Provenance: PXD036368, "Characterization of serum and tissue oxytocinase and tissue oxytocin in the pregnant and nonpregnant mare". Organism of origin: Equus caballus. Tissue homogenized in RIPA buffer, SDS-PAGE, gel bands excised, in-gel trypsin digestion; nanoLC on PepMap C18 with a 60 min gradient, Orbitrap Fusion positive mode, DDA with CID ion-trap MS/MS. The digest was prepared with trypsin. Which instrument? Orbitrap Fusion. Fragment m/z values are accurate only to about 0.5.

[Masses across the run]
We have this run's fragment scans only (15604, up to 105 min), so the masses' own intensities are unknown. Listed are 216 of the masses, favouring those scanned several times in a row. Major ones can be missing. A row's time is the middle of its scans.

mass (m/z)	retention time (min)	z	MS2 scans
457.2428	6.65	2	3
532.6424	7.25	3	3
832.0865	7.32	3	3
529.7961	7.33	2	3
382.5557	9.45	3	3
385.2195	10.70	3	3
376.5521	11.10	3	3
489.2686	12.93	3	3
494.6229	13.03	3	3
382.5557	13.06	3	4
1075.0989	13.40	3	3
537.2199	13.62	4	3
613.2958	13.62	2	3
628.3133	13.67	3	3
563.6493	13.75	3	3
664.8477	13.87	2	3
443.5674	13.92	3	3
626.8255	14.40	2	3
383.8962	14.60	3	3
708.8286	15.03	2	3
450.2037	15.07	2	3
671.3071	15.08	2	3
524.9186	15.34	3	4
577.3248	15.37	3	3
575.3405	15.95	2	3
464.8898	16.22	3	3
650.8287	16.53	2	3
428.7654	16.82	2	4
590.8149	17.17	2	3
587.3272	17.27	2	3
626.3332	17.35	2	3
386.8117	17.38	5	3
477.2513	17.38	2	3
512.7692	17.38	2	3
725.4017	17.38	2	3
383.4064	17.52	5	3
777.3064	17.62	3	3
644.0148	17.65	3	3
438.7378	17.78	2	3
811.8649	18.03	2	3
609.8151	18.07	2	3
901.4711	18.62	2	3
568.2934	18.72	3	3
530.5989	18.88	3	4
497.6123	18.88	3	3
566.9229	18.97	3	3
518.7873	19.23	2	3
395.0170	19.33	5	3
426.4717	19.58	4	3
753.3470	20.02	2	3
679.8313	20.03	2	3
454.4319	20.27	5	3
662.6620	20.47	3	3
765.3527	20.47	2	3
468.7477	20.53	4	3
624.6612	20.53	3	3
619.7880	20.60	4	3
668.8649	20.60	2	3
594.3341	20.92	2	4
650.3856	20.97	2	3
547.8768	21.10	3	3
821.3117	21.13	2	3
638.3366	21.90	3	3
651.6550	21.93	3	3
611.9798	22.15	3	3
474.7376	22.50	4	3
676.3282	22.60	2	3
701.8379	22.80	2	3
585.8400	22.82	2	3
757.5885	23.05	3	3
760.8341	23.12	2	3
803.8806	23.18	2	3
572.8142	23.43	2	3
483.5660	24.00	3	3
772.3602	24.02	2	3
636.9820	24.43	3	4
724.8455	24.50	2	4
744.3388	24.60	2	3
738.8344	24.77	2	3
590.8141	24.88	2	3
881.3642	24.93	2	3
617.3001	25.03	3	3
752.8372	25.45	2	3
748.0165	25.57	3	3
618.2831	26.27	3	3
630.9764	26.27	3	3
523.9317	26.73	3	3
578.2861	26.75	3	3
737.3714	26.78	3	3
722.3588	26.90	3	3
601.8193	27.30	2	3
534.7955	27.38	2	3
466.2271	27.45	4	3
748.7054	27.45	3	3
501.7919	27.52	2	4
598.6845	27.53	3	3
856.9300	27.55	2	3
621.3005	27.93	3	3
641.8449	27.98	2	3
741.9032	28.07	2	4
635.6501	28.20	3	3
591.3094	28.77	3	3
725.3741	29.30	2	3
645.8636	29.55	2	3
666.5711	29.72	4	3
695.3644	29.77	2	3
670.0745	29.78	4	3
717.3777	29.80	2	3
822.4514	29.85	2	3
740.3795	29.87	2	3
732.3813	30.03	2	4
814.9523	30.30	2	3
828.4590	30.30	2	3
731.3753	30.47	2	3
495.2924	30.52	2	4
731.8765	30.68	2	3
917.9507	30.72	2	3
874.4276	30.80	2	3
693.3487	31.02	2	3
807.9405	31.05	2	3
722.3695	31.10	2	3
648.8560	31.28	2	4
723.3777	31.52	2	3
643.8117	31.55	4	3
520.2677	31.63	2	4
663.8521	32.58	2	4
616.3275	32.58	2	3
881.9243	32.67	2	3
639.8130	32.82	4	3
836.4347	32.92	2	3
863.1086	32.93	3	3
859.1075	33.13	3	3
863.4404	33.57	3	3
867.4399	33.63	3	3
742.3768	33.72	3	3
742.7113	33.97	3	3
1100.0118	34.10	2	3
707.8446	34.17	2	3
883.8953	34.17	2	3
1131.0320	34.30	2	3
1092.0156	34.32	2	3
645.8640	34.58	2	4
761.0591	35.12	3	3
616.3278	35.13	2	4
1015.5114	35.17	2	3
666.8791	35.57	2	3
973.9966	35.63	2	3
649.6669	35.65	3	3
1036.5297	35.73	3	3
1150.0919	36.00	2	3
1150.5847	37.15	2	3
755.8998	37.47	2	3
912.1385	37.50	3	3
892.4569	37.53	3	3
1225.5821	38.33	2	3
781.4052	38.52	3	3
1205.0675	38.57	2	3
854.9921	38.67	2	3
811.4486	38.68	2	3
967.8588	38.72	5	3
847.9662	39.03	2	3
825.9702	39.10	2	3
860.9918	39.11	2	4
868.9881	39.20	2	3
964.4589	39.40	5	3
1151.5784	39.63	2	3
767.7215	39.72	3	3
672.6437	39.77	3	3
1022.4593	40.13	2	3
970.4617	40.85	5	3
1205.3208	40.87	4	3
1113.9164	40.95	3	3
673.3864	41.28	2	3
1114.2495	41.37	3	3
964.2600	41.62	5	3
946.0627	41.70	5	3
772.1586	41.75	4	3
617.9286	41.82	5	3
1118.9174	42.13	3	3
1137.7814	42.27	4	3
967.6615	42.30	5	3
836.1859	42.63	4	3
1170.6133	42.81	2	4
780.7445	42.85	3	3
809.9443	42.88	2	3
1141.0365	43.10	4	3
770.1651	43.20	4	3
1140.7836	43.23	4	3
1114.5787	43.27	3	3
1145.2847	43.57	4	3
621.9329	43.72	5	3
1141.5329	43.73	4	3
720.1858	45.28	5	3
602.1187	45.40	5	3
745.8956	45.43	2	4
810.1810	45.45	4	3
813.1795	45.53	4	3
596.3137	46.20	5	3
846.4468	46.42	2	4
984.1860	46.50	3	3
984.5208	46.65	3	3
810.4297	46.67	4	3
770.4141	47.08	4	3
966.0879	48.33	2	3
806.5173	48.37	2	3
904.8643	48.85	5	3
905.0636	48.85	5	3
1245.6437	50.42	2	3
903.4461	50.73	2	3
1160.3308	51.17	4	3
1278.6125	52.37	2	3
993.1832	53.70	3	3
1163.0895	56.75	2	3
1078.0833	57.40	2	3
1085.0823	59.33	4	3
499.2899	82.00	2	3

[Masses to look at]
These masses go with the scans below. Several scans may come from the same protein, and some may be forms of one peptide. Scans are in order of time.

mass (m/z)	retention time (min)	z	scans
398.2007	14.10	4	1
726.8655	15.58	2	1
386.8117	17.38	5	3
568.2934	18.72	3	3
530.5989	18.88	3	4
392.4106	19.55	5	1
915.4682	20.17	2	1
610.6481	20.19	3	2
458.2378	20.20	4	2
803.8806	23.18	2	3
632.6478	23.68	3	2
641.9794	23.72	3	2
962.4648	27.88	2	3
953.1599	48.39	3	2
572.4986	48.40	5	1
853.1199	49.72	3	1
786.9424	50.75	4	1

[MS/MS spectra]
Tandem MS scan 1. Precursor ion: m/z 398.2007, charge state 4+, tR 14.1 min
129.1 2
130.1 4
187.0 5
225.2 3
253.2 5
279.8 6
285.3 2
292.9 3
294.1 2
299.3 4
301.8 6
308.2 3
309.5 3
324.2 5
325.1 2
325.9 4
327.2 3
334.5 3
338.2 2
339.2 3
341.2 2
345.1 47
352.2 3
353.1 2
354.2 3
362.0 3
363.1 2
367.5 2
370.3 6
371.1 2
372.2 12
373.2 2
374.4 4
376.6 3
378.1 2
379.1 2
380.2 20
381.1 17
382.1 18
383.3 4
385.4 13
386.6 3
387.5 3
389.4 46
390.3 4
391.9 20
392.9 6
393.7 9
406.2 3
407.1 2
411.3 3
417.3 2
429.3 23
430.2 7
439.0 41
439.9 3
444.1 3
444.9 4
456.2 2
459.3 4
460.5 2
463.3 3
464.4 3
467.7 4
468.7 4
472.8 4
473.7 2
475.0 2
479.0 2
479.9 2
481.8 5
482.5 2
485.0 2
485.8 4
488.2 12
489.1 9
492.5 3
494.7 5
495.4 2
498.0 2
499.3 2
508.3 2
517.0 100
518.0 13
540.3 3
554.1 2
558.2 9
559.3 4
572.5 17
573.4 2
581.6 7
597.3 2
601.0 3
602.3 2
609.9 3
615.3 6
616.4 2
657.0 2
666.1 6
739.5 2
Assignments: 225.2 = b2, 345.1 = y9 3+, 372.2 = b3, 373.2 = b3 isotope, 374.4 = y3, 393.7 = precursor-H2O 4+, 429.3 = b4, 430.2 = b4 isotope, 439.0 = y7 2+, 488.2 = y8 2+, 517.0 = y9 2+, 558.2 = b5, 559.3 = b5 isotope, 572.5 = y10-H2O 2+, 615.3 = b6, 616.4 = b6 isotope, 739.5 = y6
Interpretation: HSFGEGVHHLDNLK (99%)
Protein: Hemoglobin subunit beta (HBB, P02062) (or a close relative)

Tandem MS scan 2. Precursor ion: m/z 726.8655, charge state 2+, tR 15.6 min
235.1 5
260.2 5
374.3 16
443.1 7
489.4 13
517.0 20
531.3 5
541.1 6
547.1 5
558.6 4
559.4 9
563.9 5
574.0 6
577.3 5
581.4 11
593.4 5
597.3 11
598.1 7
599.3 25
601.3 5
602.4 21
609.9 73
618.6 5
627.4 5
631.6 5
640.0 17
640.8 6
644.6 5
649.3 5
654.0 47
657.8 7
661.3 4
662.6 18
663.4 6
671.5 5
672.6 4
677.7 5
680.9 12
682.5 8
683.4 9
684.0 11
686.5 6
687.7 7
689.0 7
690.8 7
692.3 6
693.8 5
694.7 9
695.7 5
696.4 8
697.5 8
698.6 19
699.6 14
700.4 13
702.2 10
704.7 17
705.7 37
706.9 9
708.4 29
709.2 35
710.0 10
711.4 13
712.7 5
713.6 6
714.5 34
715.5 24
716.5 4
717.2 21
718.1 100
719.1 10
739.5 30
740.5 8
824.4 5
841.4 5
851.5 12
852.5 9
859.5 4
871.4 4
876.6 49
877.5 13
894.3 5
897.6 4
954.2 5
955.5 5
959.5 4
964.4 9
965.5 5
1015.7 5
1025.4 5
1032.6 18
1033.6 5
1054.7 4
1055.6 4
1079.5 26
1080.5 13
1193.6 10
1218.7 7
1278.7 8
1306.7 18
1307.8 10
Relative to scan 1, the neutral mass is about 137.06 Da lighter. The peaks in common include scan 1's y3, y6 and y9 2+. Moved by the same mass: scan 1's b3 to 235.1 (b2 here).
Assignments: 235.1 = b2, 260.2 = y2, 374.3 = y3, 489.4 = y4, 517.0 = y9 2+, 577.3 = b6, 581.4 = y10 2+, 597.3 = b11 2+, 602.4 = y5, 609.9 = y11 2+, 654.0 = b12 2+, 683.4 = y12 2+, 696.4 = b7-H2O, 714.5 = b7, 718.1 = precursor-H2O 2+, 739.5 = y6, 740.5 = y6 isotope, 851.5 = b8, 859.5 = y7-NH3, 876.6 = y7, 877.5 = y7 isotope, 964.4 = b9, 965.5 = b9 isotope, 1015.7 = y9-NH3, 1032.6 = y9, 1033.6 = y9 isotope, 1079.5 = b10, 1080.5 = b10 isotope, 1193.6 = b11, 1218.7 = y11, 1278.7 = a12, 1306.7 = b12, 1307.8 = b12 isotope
Interpretation: SFGEGVHHLDNLK (99%)
Protein: Hemoglobin subunit beta (HBB, P02062) (or a close relative)

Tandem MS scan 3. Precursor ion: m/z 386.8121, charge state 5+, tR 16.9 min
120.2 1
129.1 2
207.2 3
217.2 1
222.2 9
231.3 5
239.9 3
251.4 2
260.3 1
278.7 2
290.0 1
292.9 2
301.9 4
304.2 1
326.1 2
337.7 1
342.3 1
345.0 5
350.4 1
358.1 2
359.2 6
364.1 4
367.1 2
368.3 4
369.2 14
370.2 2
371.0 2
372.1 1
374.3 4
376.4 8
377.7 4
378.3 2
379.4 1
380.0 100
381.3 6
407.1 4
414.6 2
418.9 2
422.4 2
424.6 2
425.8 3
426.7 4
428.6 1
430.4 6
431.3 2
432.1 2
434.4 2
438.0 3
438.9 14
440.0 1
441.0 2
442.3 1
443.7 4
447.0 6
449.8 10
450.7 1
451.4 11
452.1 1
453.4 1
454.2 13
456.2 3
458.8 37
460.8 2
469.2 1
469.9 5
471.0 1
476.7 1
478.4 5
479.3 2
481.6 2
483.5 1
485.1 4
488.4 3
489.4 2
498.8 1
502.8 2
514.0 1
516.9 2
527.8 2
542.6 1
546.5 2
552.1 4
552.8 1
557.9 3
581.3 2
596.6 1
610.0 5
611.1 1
Assignments: 374.3 = y3, 438.9 = y7 2+, 449.8 = b8 2+
Interpretation: KVLHSFGEGVHHLDNLK (99%)
Protein: Hemoglobin subunit beta (HBB, P02062) (or a close relative)

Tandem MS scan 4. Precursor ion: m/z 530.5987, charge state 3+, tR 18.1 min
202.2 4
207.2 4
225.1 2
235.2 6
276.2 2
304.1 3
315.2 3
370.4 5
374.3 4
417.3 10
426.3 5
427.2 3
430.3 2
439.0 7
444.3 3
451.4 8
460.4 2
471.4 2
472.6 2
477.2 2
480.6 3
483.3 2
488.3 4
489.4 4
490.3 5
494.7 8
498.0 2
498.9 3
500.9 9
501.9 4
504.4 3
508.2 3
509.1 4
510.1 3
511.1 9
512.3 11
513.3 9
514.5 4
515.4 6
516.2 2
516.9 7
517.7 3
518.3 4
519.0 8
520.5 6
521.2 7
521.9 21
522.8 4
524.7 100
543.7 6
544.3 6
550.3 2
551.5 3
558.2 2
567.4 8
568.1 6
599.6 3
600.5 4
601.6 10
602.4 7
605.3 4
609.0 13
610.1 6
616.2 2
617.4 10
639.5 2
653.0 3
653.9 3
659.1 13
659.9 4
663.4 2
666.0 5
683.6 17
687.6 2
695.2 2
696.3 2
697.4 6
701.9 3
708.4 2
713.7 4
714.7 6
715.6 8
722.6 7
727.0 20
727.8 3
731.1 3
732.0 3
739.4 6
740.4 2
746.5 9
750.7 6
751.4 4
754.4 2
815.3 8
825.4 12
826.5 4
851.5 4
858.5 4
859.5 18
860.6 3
Same neutral mass as scan 1, at another charge, but 4 min later. Shared peaks include that scan's b2, b5, y3 and y6.
Assignments: 225.1 = b2, 374.3 = y3, 417.3 = b8-H2O 2+, 494.7 = b9 2+, 524.7 = precursor-H2O 3+, 558.2 = b5, 609.0 = b11 2+, 683.6 = y12 2+, 727.0 = y13 2+, 739.4 = y6, 740.4 = y6 isotope, 851.5 = b8, 859.5 = y7-NH3, 860.6 = y7-NH3 isotope
Interpretation: HSFGEGVHHLDNLK (99%)
Protein: Hemoglobin subunit beta (HBB, P02062) (or a close relative)

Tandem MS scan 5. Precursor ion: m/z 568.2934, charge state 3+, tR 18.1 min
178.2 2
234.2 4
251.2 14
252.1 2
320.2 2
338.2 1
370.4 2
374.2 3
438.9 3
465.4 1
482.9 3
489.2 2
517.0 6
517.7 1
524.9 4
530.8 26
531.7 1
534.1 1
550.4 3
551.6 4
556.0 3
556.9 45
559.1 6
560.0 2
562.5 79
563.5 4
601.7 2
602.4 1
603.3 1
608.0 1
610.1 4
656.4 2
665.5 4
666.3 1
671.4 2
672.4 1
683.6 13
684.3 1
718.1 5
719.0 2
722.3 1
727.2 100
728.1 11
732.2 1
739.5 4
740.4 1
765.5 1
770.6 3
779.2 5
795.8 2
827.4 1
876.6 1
Relative to scan 4, the neutral mass is about 113.08 Da heavier. Recurring here: that scan's y3, y6, y12 2+ and y13 2+. Moved by the same mass, divided by the ion's charge: scan 4's b9 2+ to 551.6 (b10 2+ here), b11 2+ to 665.5 (b12 2+ here).
Assignments: 251.2 = b2, 370.4 = y6 2+, 374.2 = y3, 438.9 = y7 2+, 482.9 = b9 2+, 517.0 = y9 2+, 530.8 = y14 3+, 551.6 = b10 2+, 562.5 = precursor-H2O 3+, 610.1 = y11 2+, 656.4 = b12-H2O 2+, 665.5 = b12 2+, 683.6 = y12 2+, 727.2 = y13 2+, 739.5 = y6, 740.4 = y6 isotope, 779.2 = b14 2+
Interpretation: LHSFGEGVHHLDNLK (99%)
Protein: Hemoglobin subunit beta (HBB, P02062) (or a close relative)

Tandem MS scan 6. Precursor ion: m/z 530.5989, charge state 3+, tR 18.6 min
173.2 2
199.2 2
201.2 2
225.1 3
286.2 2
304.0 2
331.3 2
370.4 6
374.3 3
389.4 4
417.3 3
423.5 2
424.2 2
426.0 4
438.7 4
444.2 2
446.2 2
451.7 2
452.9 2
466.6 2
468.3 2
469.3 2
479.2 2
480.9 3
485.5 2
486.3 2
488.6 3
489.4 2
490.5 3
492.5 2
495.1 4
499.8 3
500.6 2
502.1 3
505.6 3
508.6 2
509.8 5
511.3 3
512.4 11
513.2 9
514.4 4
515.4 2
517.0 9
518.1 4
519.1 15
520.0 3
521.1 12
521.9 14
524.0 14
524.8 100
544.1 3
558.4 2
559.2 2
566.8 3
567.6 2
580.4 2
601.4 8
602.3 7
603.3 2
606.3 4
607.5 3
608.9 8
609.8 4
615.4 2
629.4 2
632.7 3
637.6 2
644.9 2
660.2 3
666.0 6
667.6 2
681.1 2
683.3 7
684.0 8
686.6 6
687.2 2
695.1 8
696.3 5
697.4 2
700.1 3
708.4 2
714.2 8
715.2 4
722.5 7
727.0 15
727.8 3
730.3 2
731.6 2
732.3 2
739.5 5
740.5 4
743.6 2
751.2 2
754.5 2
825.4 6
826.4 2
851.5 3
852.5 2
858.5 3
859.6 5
Same precursor as scan 4. The peaks in common include scan 4's b2, b5, b8, y3, y6 and y13 2+.
Assignments: 225.1 = b2, 374.3 = y3, 517.0 = y9 2+, 524.8 = precursor-H2O 3+, 558.4 = b5, 714.2 = b7, 715.2 = b7 isotope, 727.0 = y13 2+, 739.5 = y6, 851.5 = b8, 852.5 = b8 isotope
Interpretation: HSFGEGVHHLDNLK (99%)
Protein: Hemoglobin subunit beta (HBB, P02062) (or a close relative)

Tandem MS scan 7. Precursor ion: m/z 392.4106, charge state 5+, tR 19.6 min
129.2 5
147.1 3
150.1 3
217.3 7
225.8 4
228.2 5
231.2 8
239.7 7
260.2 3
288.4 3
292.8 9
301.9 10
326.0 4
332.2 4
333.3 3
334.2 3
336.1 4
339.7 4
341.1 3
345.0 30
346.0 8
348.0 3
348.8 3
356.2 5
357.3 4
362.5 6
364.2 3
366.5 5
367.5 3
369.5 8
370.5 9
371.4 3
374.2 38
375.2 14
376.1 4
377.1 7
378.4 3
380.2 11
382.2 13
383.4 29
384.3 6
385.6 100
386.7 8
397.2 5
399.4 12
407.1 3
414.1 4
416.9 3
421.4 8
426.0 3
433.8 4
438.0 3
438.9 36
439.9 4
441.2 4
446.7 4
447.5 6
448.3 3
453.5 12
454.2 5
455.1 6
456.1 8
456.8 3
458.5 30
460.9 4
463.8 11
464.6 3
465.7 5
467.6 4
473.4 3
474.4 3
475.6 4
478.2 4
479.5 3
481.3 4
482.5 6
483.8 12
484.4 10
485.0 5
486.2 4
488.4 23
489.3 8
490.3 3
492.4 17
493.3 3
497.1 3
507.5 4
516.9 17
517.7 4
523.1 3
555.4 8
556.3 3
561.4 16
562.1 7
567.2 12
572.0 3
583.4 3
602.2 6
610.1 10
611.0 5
Against scan 3, the neutral mass is about 27.99 Da heavier. Shared peaks include that scan's y3 and y7 2+. Moved by the same mass, divided by the ion's charge: scan 3's b8 2+ to 463.8.
Assignments: 147.1 = y1, 228.2 = b2, 260.2 = y2, 301.9 = y5 2+, 345.0 = y9 3+, 370.5 = y6 2+ or b6 2+, 374.2 = y3, 375.2 = y3 isotope, 399.4 = b7 2+, 438.9 = y7 2+, 456.1 = y12 3+, 463.8 = b8 2+, 488.4 = y8 2+, 492.4 = b9 2+, 516.9 = y9 2+, 567.2 = b15 3+, 610.1 = y11 2+
Interpretation: KVLHS(+27.99)FGEGVHHLDNLK (85%)
Protein: Hemoglobin subunit beta (HBB, P02062) (or a close relative)

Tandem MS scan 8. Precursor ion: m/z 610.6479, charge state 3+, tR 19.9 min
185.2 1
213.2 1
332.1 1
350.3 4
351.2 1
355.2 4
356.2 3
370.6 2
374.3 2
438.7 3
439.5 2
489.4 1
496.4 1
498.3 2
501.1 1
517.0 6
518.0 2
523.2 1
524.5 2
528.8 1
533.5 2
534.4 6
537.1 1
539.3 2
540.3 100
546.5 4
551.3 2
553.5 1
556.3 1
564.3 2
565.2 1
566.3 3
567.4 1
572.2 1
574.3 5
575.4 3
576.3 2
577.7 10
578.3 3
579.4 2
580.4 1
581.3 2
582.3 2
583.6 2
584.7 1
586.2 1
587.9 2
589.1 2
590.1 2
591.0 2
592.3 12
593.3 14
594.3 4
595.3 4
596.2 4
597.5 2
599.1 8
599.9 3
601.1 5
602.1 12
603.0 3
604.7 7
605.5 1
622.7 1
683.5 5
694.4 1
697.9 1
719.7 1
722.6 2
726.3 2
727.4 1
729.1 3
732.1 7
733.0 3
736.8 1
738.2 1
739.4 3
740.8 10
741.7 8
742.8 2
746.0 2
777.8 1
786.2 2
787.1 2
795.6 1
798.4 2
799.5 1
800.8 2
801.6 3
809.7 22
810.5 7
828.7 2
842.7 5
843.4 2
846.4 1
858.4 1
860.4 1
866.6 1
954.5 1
Relative to scan 5, the neutral mass is about 127.06 Da heavier. Recurring here: scan 5's y6, y9 2+ and y12 2+. Moved by the same mass, divided by the ion's charge: that scan's b9 2+ to 546.5 (b10 2+ here), b12 2+ to 729.1 (b13 2+ here), b14 2+ to 842.7 (b15 2+ here).
Assignments: 350.3 = b3, 351.2 = b3 isotope, 517.0 = y9 2+, 540.3 = y14 3+, 546.5 = b10 2+, 577.7 = y15 3+, 581.3 = y10 2+, 602.1 = y5, 603.0 = y5 isotope, 683.5 = y12 2+, 729.1 = b13 2+, 739.4 = y6, 740.8 = y13 2+, 809.7 = y14 2+, 842.7 = b15 2+
Interpretation: VLHS(+27.99)FGEGVHHLDNLK (90%)
Protein: Hemoglobin subunit beta (HBB, P02062) (or a close relative)

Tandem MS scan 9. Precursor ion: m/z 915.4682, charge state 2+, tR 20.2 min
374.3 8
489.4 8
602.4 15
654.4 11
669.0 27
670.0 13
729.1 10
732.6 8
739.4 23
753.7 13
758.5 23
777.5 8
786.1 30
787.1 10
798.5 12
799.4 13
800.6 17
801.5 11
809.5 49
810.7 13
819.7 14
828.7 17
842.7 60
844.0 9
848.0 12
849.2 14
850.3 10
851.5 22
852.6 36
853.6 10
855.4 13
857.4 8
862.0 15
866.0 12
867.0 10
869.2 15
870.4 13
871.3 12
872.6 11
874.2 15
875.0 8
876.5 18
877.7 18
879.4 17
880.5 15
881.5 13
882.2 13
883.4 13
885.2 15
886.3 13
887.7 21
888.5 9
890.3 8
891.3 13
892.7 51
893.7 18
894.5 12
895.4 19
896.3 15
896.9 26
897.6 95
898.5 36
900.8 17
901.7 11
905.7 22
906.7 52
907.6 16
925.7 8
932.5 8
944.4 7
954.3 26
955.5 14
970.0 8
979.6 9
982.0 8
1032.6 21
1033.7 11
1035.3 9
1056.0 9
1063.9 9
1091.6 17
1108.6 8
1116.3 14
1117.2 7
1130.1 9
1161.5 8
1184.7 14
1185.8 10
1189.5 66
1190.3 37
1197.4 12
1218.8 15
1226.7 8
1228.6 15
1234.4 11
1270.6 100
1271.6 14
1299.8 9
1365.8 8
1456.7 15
The same neutral mass as scan 8, in a different charge state and at about the same time. Recurring here: that scan's b15 2+, y5, y6 and y14 2+.
Assignments: 374.3 = y3, 489.4 = y4, 602.4 = y5, 739.4 = y6, 798.5 = b7, 809.5 = y14 2+, 842.7 = b15 2+, 855.4 = b8, 866.0 = y15 2+, 876.5 = y7, 906.7 = precursor-H2O 2+, 1032.6 = y9, 1033.7 = y9 isotope, 1091.6 = b10, 1161.5 = y10, 1218.8 = y11, 1228.6 = b11, 1365.8 = y12, 1456.7 = b13
Interpretation: VLHS(+27.99)FGEGVHHLDNLK (85%)
Protein: Hemoglobin subunit beta (HBB, P02062) (or a close relative)

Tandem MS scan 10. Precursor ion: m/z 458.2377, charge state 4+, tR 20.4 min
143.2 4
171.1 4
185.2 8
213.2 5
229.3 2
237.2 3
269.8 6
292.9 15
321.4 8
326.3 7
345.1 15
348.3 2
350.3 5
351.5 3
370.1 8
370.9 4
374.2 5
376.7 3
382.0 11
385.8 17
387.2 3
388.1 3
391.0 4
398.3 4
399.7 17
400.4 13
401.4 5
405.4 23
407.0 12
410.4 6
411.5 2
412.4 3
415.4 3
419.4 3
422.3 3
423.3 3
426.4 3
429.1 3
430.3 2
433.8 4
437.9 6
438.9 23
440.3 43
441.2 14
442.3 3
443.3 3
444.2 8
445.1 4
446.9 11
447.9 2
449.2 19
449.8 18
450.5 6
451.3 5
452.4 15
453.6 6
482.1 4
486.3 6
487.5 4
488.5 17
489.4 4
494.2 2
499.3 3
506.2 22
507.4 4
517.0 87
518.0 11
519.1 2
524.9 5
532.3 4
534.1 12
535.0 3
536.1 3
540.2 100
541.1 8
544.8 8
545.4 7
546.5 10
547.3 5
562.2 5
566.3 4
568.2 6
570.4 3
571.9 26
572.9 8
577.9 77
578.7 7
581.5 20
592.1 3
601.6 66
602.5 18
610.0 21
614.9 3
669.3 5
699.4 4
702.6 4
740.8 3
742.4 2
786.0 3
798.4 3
Same neutral mass as scan 8, in a different charge state. The peaks in common include scan 8's b3, b10 2+, y9 2+, y10 2+, y14 3+ and y15 3+.
Assignments: 213.2 = b2, 345.1 = y9 3+, 350.3 = b3, 374.2 = y3, 399.7 = b7 2+, 407.0 = y11 3+, 438.9 = y7 2+, 488.5 = y8 2+, 517.0 = y9 2+, 540.2 = y14 3+, 546.5 = b10 2+, 577.9 = y15 3+, 581.5 = y10 2+, 610.0 = y11 2+, 669.3 = b6, 798.4 = b7
Interpretation: VLHS(+27.99)FGEGVHHLDNLK (85%)
Protein: Hemoglobin subunit beta (HBB, P02062) (or a close relative)

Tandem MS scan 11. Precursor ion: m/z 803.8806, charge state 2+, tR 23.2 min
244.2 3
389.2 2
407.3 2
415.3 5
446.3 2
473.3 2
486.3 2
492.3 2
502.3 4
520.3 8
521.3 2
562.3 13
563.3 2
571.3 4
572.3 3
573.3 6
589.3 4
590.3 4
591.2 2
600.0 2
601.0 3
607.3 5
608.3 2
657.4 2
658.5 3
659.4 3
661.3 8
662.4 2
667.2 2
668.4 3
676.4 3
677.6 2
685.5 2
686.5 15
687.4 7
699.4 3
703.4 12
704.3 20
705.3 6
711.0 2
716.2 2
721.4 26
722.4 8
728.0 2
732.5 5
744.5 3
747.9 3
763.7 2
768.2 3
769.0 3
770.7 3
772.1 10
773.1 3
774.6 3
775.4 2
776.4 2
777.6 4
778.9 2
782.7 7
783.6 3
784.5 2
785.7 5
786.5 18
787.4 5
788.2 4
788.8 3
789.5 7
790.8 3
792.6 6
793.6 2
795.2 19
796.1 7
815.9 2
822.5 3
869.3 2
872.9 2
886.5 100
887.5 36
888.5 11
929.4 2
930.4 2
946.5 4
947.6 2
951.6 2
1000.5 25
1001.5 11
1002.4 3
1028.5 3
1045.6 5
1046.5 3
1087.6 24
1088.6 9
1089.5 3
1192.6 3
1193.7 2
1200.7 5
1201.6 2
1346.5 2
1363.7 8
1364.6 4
Assignments: 244.2 = y2, 389.2 = b4-H2O, 407.3 = b4, 415.3 = y4, 492.3 = a5, 502.3 = b5-H2O, 520.3 = b5, 521.3 = b5 isotope, 562.3 = y5, 563.3 = y5 isotope, 589.3 = b6-H2O, 607.3 = b6, 608.3 = b6 isotope, 661.3 = y6, 662.4 = y6 isotope, 703.4 = b7-H2O, 704.3 = b7-NH3, 705.3 = b7-NH3 isotope, 721.4 = b7, 722.4 = b7 isotope, 732.5 = y7, 789.5 = y8, 795.2 = precursor-H2O 2+, 886.5 = y9, 887.5 = y9 isotope, 929.4 = b10-NH3, 930.4 = b10-NH3 isotope, 946.5 = b10, 947.6 = b10 isotope, 1000.5 = y10, 1001.5 = y10 isotope, 1028.5 = b11-NH3, 1045.6 = b11, 1046.5 = b11 isotope, 1087.6 = y11, 1088.6 = y11 isotope, 1192.6 = b12, 1193.7 = b12 isotope, 1200.7 = y12, 1201.6 = y12 isotope, 1363.7 = b14, 1364.6 = b14 isotope
Interpretation: SFGDLSNPGAVM(+15.99)GNPK (99%)
Protein: Hemoglobin subunit beta (HBB, P02062) (or a close relative)

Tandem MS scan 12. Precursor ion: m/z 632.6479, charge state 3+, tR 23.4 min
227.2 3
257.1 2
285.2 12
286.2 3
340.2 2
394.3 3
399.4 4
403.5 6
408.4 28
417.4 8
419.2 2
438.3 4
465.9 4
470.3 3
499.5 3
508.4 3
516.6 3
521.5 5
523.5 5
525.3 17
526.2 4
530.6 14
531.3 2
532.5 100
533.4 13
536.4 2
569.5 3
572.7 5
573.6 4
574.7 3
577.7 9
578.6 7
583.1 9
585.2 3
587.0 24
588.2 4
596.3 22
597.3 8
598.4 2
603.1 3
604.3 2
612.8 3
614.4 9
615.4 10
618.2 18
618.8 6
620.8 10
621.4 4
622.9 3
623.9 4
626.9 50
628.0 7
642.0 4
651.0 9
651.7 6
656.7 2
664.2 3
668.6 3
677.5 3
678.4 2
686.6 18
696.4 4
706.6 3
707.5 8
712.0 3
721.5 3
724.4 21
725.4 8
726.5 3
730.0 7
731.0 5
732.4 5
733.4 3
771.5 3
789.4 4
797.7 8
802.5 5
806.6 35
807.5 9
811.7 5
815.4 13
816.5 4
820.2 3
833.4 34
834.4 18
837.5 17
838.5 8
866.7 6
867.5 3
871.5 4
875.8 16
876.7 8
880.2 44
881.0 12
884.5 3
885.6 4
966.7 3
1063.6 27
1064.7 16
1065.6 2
Assignments: 285.2 = b2, 417.4 = b7 2+, 438.3 = y3, 470.3 = b4, 525.3 = y4, 526.2 = y4 isotope, 530.6 = b9 2+, 532.5 = y9 2+, 583.1 = y10 2+, 585.2 = b5, 587.0 = b10 2+, 596.3 = y5, 597.3 = y5 isotope, 626.9 = precursor-H2O 3+, 651.0 = b11 2+, 686.6 = b12 2+, 724.4 = y6, 725.4 = y6 isotope, 732.4 = b6, 806.6 = y14 2+, 815.4 = b7-H2O, 833.4 = b7, 834.4 = b7 isotope, 837.5 = y7, 838.5 = y7 isotope, 875.8 = b15 2+, 880.2 = y15 2+, 1063.6 = y9, 1064.7 = y9 isotope
Interpretation: HFGKDFTPELQASYQK (99%)
Protein: Hemoglobin subunit beta (HBB, P02062) (or a close relative)

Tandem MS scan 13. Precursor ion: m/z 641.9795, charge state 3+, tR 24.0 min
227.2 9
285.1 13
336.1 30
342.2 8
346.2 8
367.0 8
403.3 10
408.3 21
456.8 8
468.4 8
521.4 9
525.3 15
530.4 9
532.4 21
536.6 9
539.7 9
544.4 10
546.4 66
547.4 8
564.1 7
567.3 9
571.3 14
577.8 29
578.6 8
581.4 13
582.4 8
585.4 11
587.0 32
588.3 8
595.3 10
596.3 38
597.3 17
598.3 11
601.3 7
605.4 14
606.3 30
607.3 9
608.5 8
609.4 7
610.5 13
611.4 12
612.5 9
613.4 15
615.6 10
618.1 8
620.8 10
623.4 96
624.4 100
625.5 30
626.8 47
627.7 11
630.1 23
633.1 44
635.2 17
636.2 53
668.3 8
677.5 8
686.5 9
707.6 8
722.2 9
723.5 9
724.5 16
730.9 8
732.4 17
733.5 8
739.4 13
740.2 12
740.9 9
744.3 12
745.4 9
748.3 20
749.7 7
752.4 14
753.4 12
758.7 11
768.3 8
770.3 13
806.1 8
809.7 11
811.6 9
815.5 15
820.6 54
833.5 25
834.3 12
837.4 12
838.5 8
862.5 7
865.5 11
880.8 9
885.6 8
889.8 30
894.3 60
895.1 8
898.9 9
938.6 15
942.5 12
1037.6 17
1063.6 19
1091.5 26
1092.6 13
Relative to scan 12, this peptide measures about 27.99 Da heavier. Shared peaks include scan 12's b2, b5, b6, b7, b9 2+, b10 2+ and b12 2+. Shifted by that mass, divided by the ion's charge: that scan's b15 2+ to 889.8, y5 to 624.4, y6 to 752.4, y7 to 865.5, y9 to 1091.5.
Assignments: 285.1 = b2, 342.2 = b3, 367.0 = b6 2+, 456.8 = b8-H2O 2+, 530.4 = b9 2+, 546.4 = y9 2+, 567.3 = b5-H2O, 585.4 = b5, 587.0 = b10 2+, 596.3 = y15 3+ or y10 2+, 624.4 = y5, 625.5 = y5 isotope, 636.2 = precursor-H2O 3+, 686.5 = b12 2+, 732.4 = b6, 733.5 = b6 isotope, 752.4 = y6, 820.6 = y14 2+, 833.5 = b7, 834.3 = b7 isotope, 865.5 = y7, 889.8 = b15 2+, 894.3 = y15 2+, 1091.5 = y9, 1092.6 = y9 isotope
Interpretation: HFGKDFTPELQAS(+27.99)YQK (80%)
Protein: Hemoglobin subunit beta (HBB, P02062) (or a close relative), if the peptide is right

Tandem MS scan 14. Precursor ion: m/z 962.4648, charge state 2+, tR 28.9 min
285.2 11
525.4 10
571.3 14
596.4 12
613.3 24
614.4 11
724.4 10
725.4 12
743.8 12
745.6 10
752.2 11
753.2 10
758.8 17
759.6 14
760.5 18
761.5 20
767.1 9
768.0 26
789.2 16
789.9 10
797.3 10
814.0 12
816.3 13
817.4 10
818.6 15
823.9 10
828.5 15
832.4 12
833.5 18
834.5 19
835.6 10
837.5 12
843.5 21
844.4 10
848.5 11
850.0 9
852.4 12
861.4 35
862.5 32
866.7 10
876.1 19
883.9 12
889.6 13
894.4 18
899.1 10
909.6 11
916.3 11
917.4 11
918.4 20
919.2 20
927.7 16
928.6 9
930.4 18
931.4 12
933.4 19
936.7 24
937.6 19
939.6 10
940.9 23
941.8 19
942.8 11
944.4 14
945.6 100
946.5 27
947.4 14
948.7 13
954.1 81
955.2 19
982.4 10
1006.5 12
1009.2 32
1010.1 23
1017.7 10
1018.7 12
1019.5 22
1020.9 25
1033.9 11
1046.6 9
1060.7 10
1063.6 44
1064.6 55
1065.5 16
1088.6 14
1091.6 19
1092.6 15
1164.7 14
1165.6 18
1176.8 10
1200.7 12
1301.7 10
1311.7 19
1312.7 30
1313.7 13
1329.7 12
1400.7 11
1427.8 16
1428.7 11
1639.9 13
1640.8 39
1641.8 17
Compared with scan 12, this peptide measures about 27.99 Da heavier. Recurring here: that scan's b2, y4, y6, y7 and y9. Moved by the same mass: scan 12's b5 to 613.3, b6 to 760.5, b7 to 861.4.
Assignments: 285.2 = b2, 525.4 = y4, 596.4 = y5 or b5-NH3, 613.3 = b5, 614.4 = b5 isotope, 724.4 = y6, 760.5 = b6, 833.5 = a7, 837.5 = y7, 843.5 = b7-H2O, 861.4 = b7, 1046.6 = y9-NH3, 1063.6 = y9, 1164.7 = y10, 1200.7 = b10, 1311.7 = y11, 1639.9 = y14
Interpretation: HFGK(+27.99)DFTPELQASYQK (85%)
Protein: Hemoglobin subunit beta (HBB, P02062) (or a close relative)

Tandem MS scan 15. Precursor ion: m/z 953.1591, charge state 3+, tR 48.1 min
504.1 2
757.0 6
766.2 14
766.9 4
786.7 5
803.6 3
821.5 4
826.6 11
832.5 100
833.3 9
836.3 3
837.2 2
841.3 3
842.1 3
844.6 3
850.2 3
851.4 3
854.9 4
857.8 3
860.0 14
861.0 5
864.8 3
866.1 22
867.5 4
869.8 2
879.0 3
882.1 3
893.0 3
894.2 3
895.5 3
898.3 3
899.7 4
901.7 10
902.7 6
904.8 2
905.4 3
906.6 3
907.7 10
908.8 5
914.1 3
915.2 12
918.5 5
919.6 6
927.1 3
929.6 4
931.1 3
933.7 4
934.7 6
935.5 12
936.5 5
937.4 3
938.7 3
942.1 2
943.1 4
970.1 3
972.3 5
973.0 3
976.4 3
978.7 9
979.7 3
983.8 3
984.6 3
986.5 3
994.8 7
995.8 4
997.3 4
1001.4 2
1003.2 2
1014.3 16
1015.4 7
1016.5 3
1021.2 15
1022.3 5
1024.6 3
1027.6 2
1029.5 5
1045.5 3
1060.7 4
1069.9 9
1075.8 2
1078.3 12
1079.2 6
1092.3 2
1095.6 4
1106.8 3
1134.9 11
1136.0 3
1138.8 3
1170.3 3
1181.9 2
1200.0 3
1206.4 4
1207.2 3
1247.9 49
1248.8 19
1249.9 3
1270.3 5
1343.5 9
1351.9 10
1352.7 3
Assignments: 832.5 = y23 3+, 866.1 = y24 3+, 901.7 = b25 3+, 915.2 = y25 3+, 935.5 = y8-H2O or y17 2+, 978.7 = y18 2+, 1014.3 = y19 2+, 1024.6 = y9, 1078.3 = y20 2+, 1134.9 = y21 2+, 1247.9 = y23 2+, 1351.9 = b25 2+
Interpretation: DFTPELQASYQKVVAGVANALAHKYH (99%)
Protein: Hemoglobin subunit beta (HBB, P02062) (or a close relative)

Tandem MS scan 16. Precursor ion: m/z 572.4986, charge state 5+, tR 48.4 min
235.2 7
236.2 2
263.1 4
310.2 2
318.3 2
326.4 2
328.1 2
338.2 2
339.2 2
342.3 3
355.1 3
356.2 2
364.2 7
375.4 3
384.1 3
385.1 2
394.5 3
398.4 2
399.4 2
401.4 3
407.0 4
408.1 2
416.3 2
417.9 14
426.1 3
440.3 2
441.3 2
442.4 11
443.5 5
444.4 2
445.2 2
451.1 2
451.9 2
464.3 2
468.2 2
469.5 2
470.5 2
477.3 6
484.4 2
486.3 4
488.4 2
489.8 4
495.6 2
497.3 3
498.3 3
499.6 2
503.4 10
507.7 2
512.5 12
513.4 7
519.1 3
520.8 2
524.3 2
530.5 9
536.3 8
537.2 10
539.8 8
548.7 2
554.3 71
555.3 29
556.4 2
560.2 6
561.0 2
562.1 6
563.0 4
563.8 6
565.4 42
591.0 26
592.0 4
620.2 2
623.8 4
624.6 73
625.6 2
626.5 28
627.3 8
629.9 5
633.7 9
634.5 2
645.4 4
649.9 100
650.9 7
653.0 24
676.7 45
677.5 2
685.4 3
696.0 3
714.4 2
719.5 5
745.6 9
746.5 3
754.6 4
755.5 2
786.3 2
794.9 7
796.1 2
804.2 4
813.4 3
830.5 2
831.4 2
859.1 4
Assignments: 263.1 = b2, 364.2 = b3, 591.0 = y11 2+, 626.5 = y12 2+, 653.0 = y18 3+, 745.6 = b13-H2O 2+
Interpretation: DFTPELQASYQKVVAGVANALAHKYH selected as M+1 (99%)
Protein: Hemoglobin subunit beta (HBB, P02062) (or a close relative)

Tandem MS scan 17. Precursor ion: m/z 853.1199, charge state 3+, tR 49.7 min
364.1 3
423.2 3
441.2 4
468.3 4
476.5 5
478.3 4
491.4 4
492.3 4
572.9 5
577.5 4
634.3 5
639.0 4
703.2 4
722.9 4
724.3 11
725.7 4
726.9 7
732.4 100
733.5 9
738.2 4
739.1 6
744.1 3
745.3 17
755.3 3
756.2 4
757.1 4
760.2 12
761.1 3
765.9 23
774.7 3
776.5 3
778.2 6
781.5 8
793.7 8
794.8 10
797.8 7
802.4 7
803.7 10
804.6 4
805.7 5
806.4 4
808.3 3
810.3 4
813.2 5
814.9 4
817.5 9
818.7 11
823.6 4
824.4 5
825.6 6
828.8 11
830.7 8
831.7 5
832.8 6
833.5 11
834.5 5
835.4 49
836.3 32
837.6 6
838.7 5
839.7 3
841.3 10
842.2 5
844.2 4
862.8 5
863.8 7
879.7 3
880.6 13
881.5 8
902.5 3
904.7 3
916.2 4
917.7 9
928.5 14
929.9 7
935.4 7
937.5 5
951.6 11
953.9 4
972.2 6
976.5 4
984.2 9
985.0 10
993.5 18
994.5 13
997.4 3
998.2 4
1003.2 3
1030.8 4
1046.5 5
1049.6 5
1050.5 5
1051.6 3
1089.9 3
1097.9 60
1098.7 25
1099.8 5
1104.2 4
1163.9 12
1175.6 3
Relative to scan 15, this peptide measures about 300.12 Da lighter. Shifted by that mass, divided by the ion's charge: that scan's y9 to 724.3 (y7 here), y18 2+ to 828.8 (y16 2+ here), y20 2+ to 928.5 (y18 2+ here), y21 2+ to 985.0 (y19 2+ here), y23 2+ to 1097.9 (y21 2+ here).
Assignments: 364.1 = b3, 468.3 = y4, 724.3 = y7, 732.4 = y21 3+, 745.3 = b13-H2O 2+, 765.9 = y22 3+, 823.6 = y8, 828.8 = y16 2+, 880.6 = y9, 881.5 = y9 isotope, 902.5 = b8, 917.7 = b17 2+, 928.5 = y18 2+, 951.6 = y10, 985.0 = y19 2+, 1097.9 = y21 2+
Interpretation: DFTPELQASYQKVVAGVANALAHK (99%)
Protein: Hemoglobin subunit beta (HBB, P02062) (or a close relative)

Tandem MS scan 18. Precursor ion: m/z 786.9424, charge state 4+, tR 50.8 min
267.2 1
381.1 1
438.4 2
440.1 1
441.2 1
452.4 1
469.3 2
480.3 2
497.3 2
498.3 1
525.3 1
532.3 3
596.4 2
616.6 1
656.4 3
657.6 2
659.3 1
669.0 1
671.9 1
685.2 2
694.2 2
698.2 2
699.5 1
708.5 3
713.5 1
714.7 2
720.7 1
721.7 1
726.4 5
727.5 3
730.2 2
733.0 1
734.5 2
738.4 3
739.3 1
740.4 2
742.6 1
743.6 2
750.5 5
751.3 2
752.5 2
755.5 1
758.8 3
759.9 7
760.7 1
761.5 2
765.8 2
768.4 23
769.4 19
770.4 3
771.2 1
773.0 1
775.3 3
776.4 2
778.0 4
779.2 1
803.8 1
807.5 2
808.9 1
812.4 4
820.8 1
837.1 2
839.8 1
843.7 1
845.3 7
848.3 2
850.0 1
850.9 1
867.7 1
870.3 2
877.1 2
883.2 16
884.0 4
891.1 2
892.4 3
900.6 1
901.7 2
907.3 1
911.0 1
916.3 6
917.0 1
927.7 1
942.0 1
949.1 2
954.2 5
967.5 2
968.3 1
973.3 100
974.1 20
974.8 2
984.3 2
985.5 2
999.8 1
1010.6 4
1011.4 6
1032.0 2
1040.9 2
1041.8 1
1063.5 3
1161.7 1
Assignments: 596.4 = y5, 656.4 = y11 2+, 778.0 = y13 2+, 883.2 = y23 3+, 973.3 = y26 3+, 1040.9 = b19 2+, 1063.5 = y9
Interpretation: LLGNVLVVVLARHFGKDFTPELQASYQK selected as M+2 (99%)
Protein: Hemoglobin subunit beta (HBB, P02062) (or a close relative)

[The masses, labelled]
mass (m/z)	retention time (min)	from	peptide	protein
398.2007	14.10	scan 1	HSFGEGVHHLDNLK	HBB (or a close relative)
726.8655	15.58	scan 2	SFGEGVHHLDNLK	HBB (or a close relative)
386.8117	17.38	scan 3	KVLHSFGEGVHHLDNLK	HBB (or a close relative)
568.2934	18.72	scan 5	LHSFGEGVHHLDNLK	HBB (or a close relative)
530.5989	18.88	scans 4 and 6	HSFGEGVHHLDNLK	HBB (or a close relative)
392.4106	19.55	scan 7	KVLHS(+27.99)FGEGVHHLDNLK	HBB (or a close relative)
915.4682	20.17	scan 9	VLHS(+27.99)FGEGVHHLDNLK	HBB (or a close relative)
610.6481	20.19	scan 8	VLHS(+27.99)FGEGVHHLDNLK	HBB (or a close relative)
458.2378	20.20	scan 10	VLHS(+27.99)FGEGVHHLDNLK	HBB (or a close relative)
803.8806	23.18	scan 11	SFGDLSNPGAVM(+15.99)GNPK	HBB (or a close relative)
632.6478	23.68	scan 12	HFGKDFTPELQASYQK	HBB (or a close relative)
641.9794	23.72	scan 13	HFGKDFTPELQAS(+27.99)YQK (uncertain)	HBB (or a close relative), if the peptide is right
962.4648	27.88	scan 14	HFGK(+27.99)DFTPELQASYQK	HBB (or a close relative)
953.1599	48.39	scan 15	DFTPELQASYQKVVAGVANALAHKYH	HBB (or a close relative)
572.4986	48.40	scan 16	DFTPELQASYQKVVAGVANALAHKYH selected as M+1	HBB (or a close relative)
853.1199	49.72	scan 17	DFTPELQASYQKVVAGVANALAHK	HBB (or a close relative)
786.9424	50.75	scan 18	LLGNVLVVVLARHFGKDFTPELQASYQK selected as M+2	HBB (or a close relative)

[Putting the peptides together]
- Scans 1, 2, 3, 4, 5, 6, 7, 8, 9, 10, 11, 12, 14, 15, 16, 17 and 18: 10 peptides of Hemoglobin subunit beta (HBB, P02062). These scans cover residues 44-59, 66-82 and 105-146 of its 146 residues. Scan 13 may belong here too.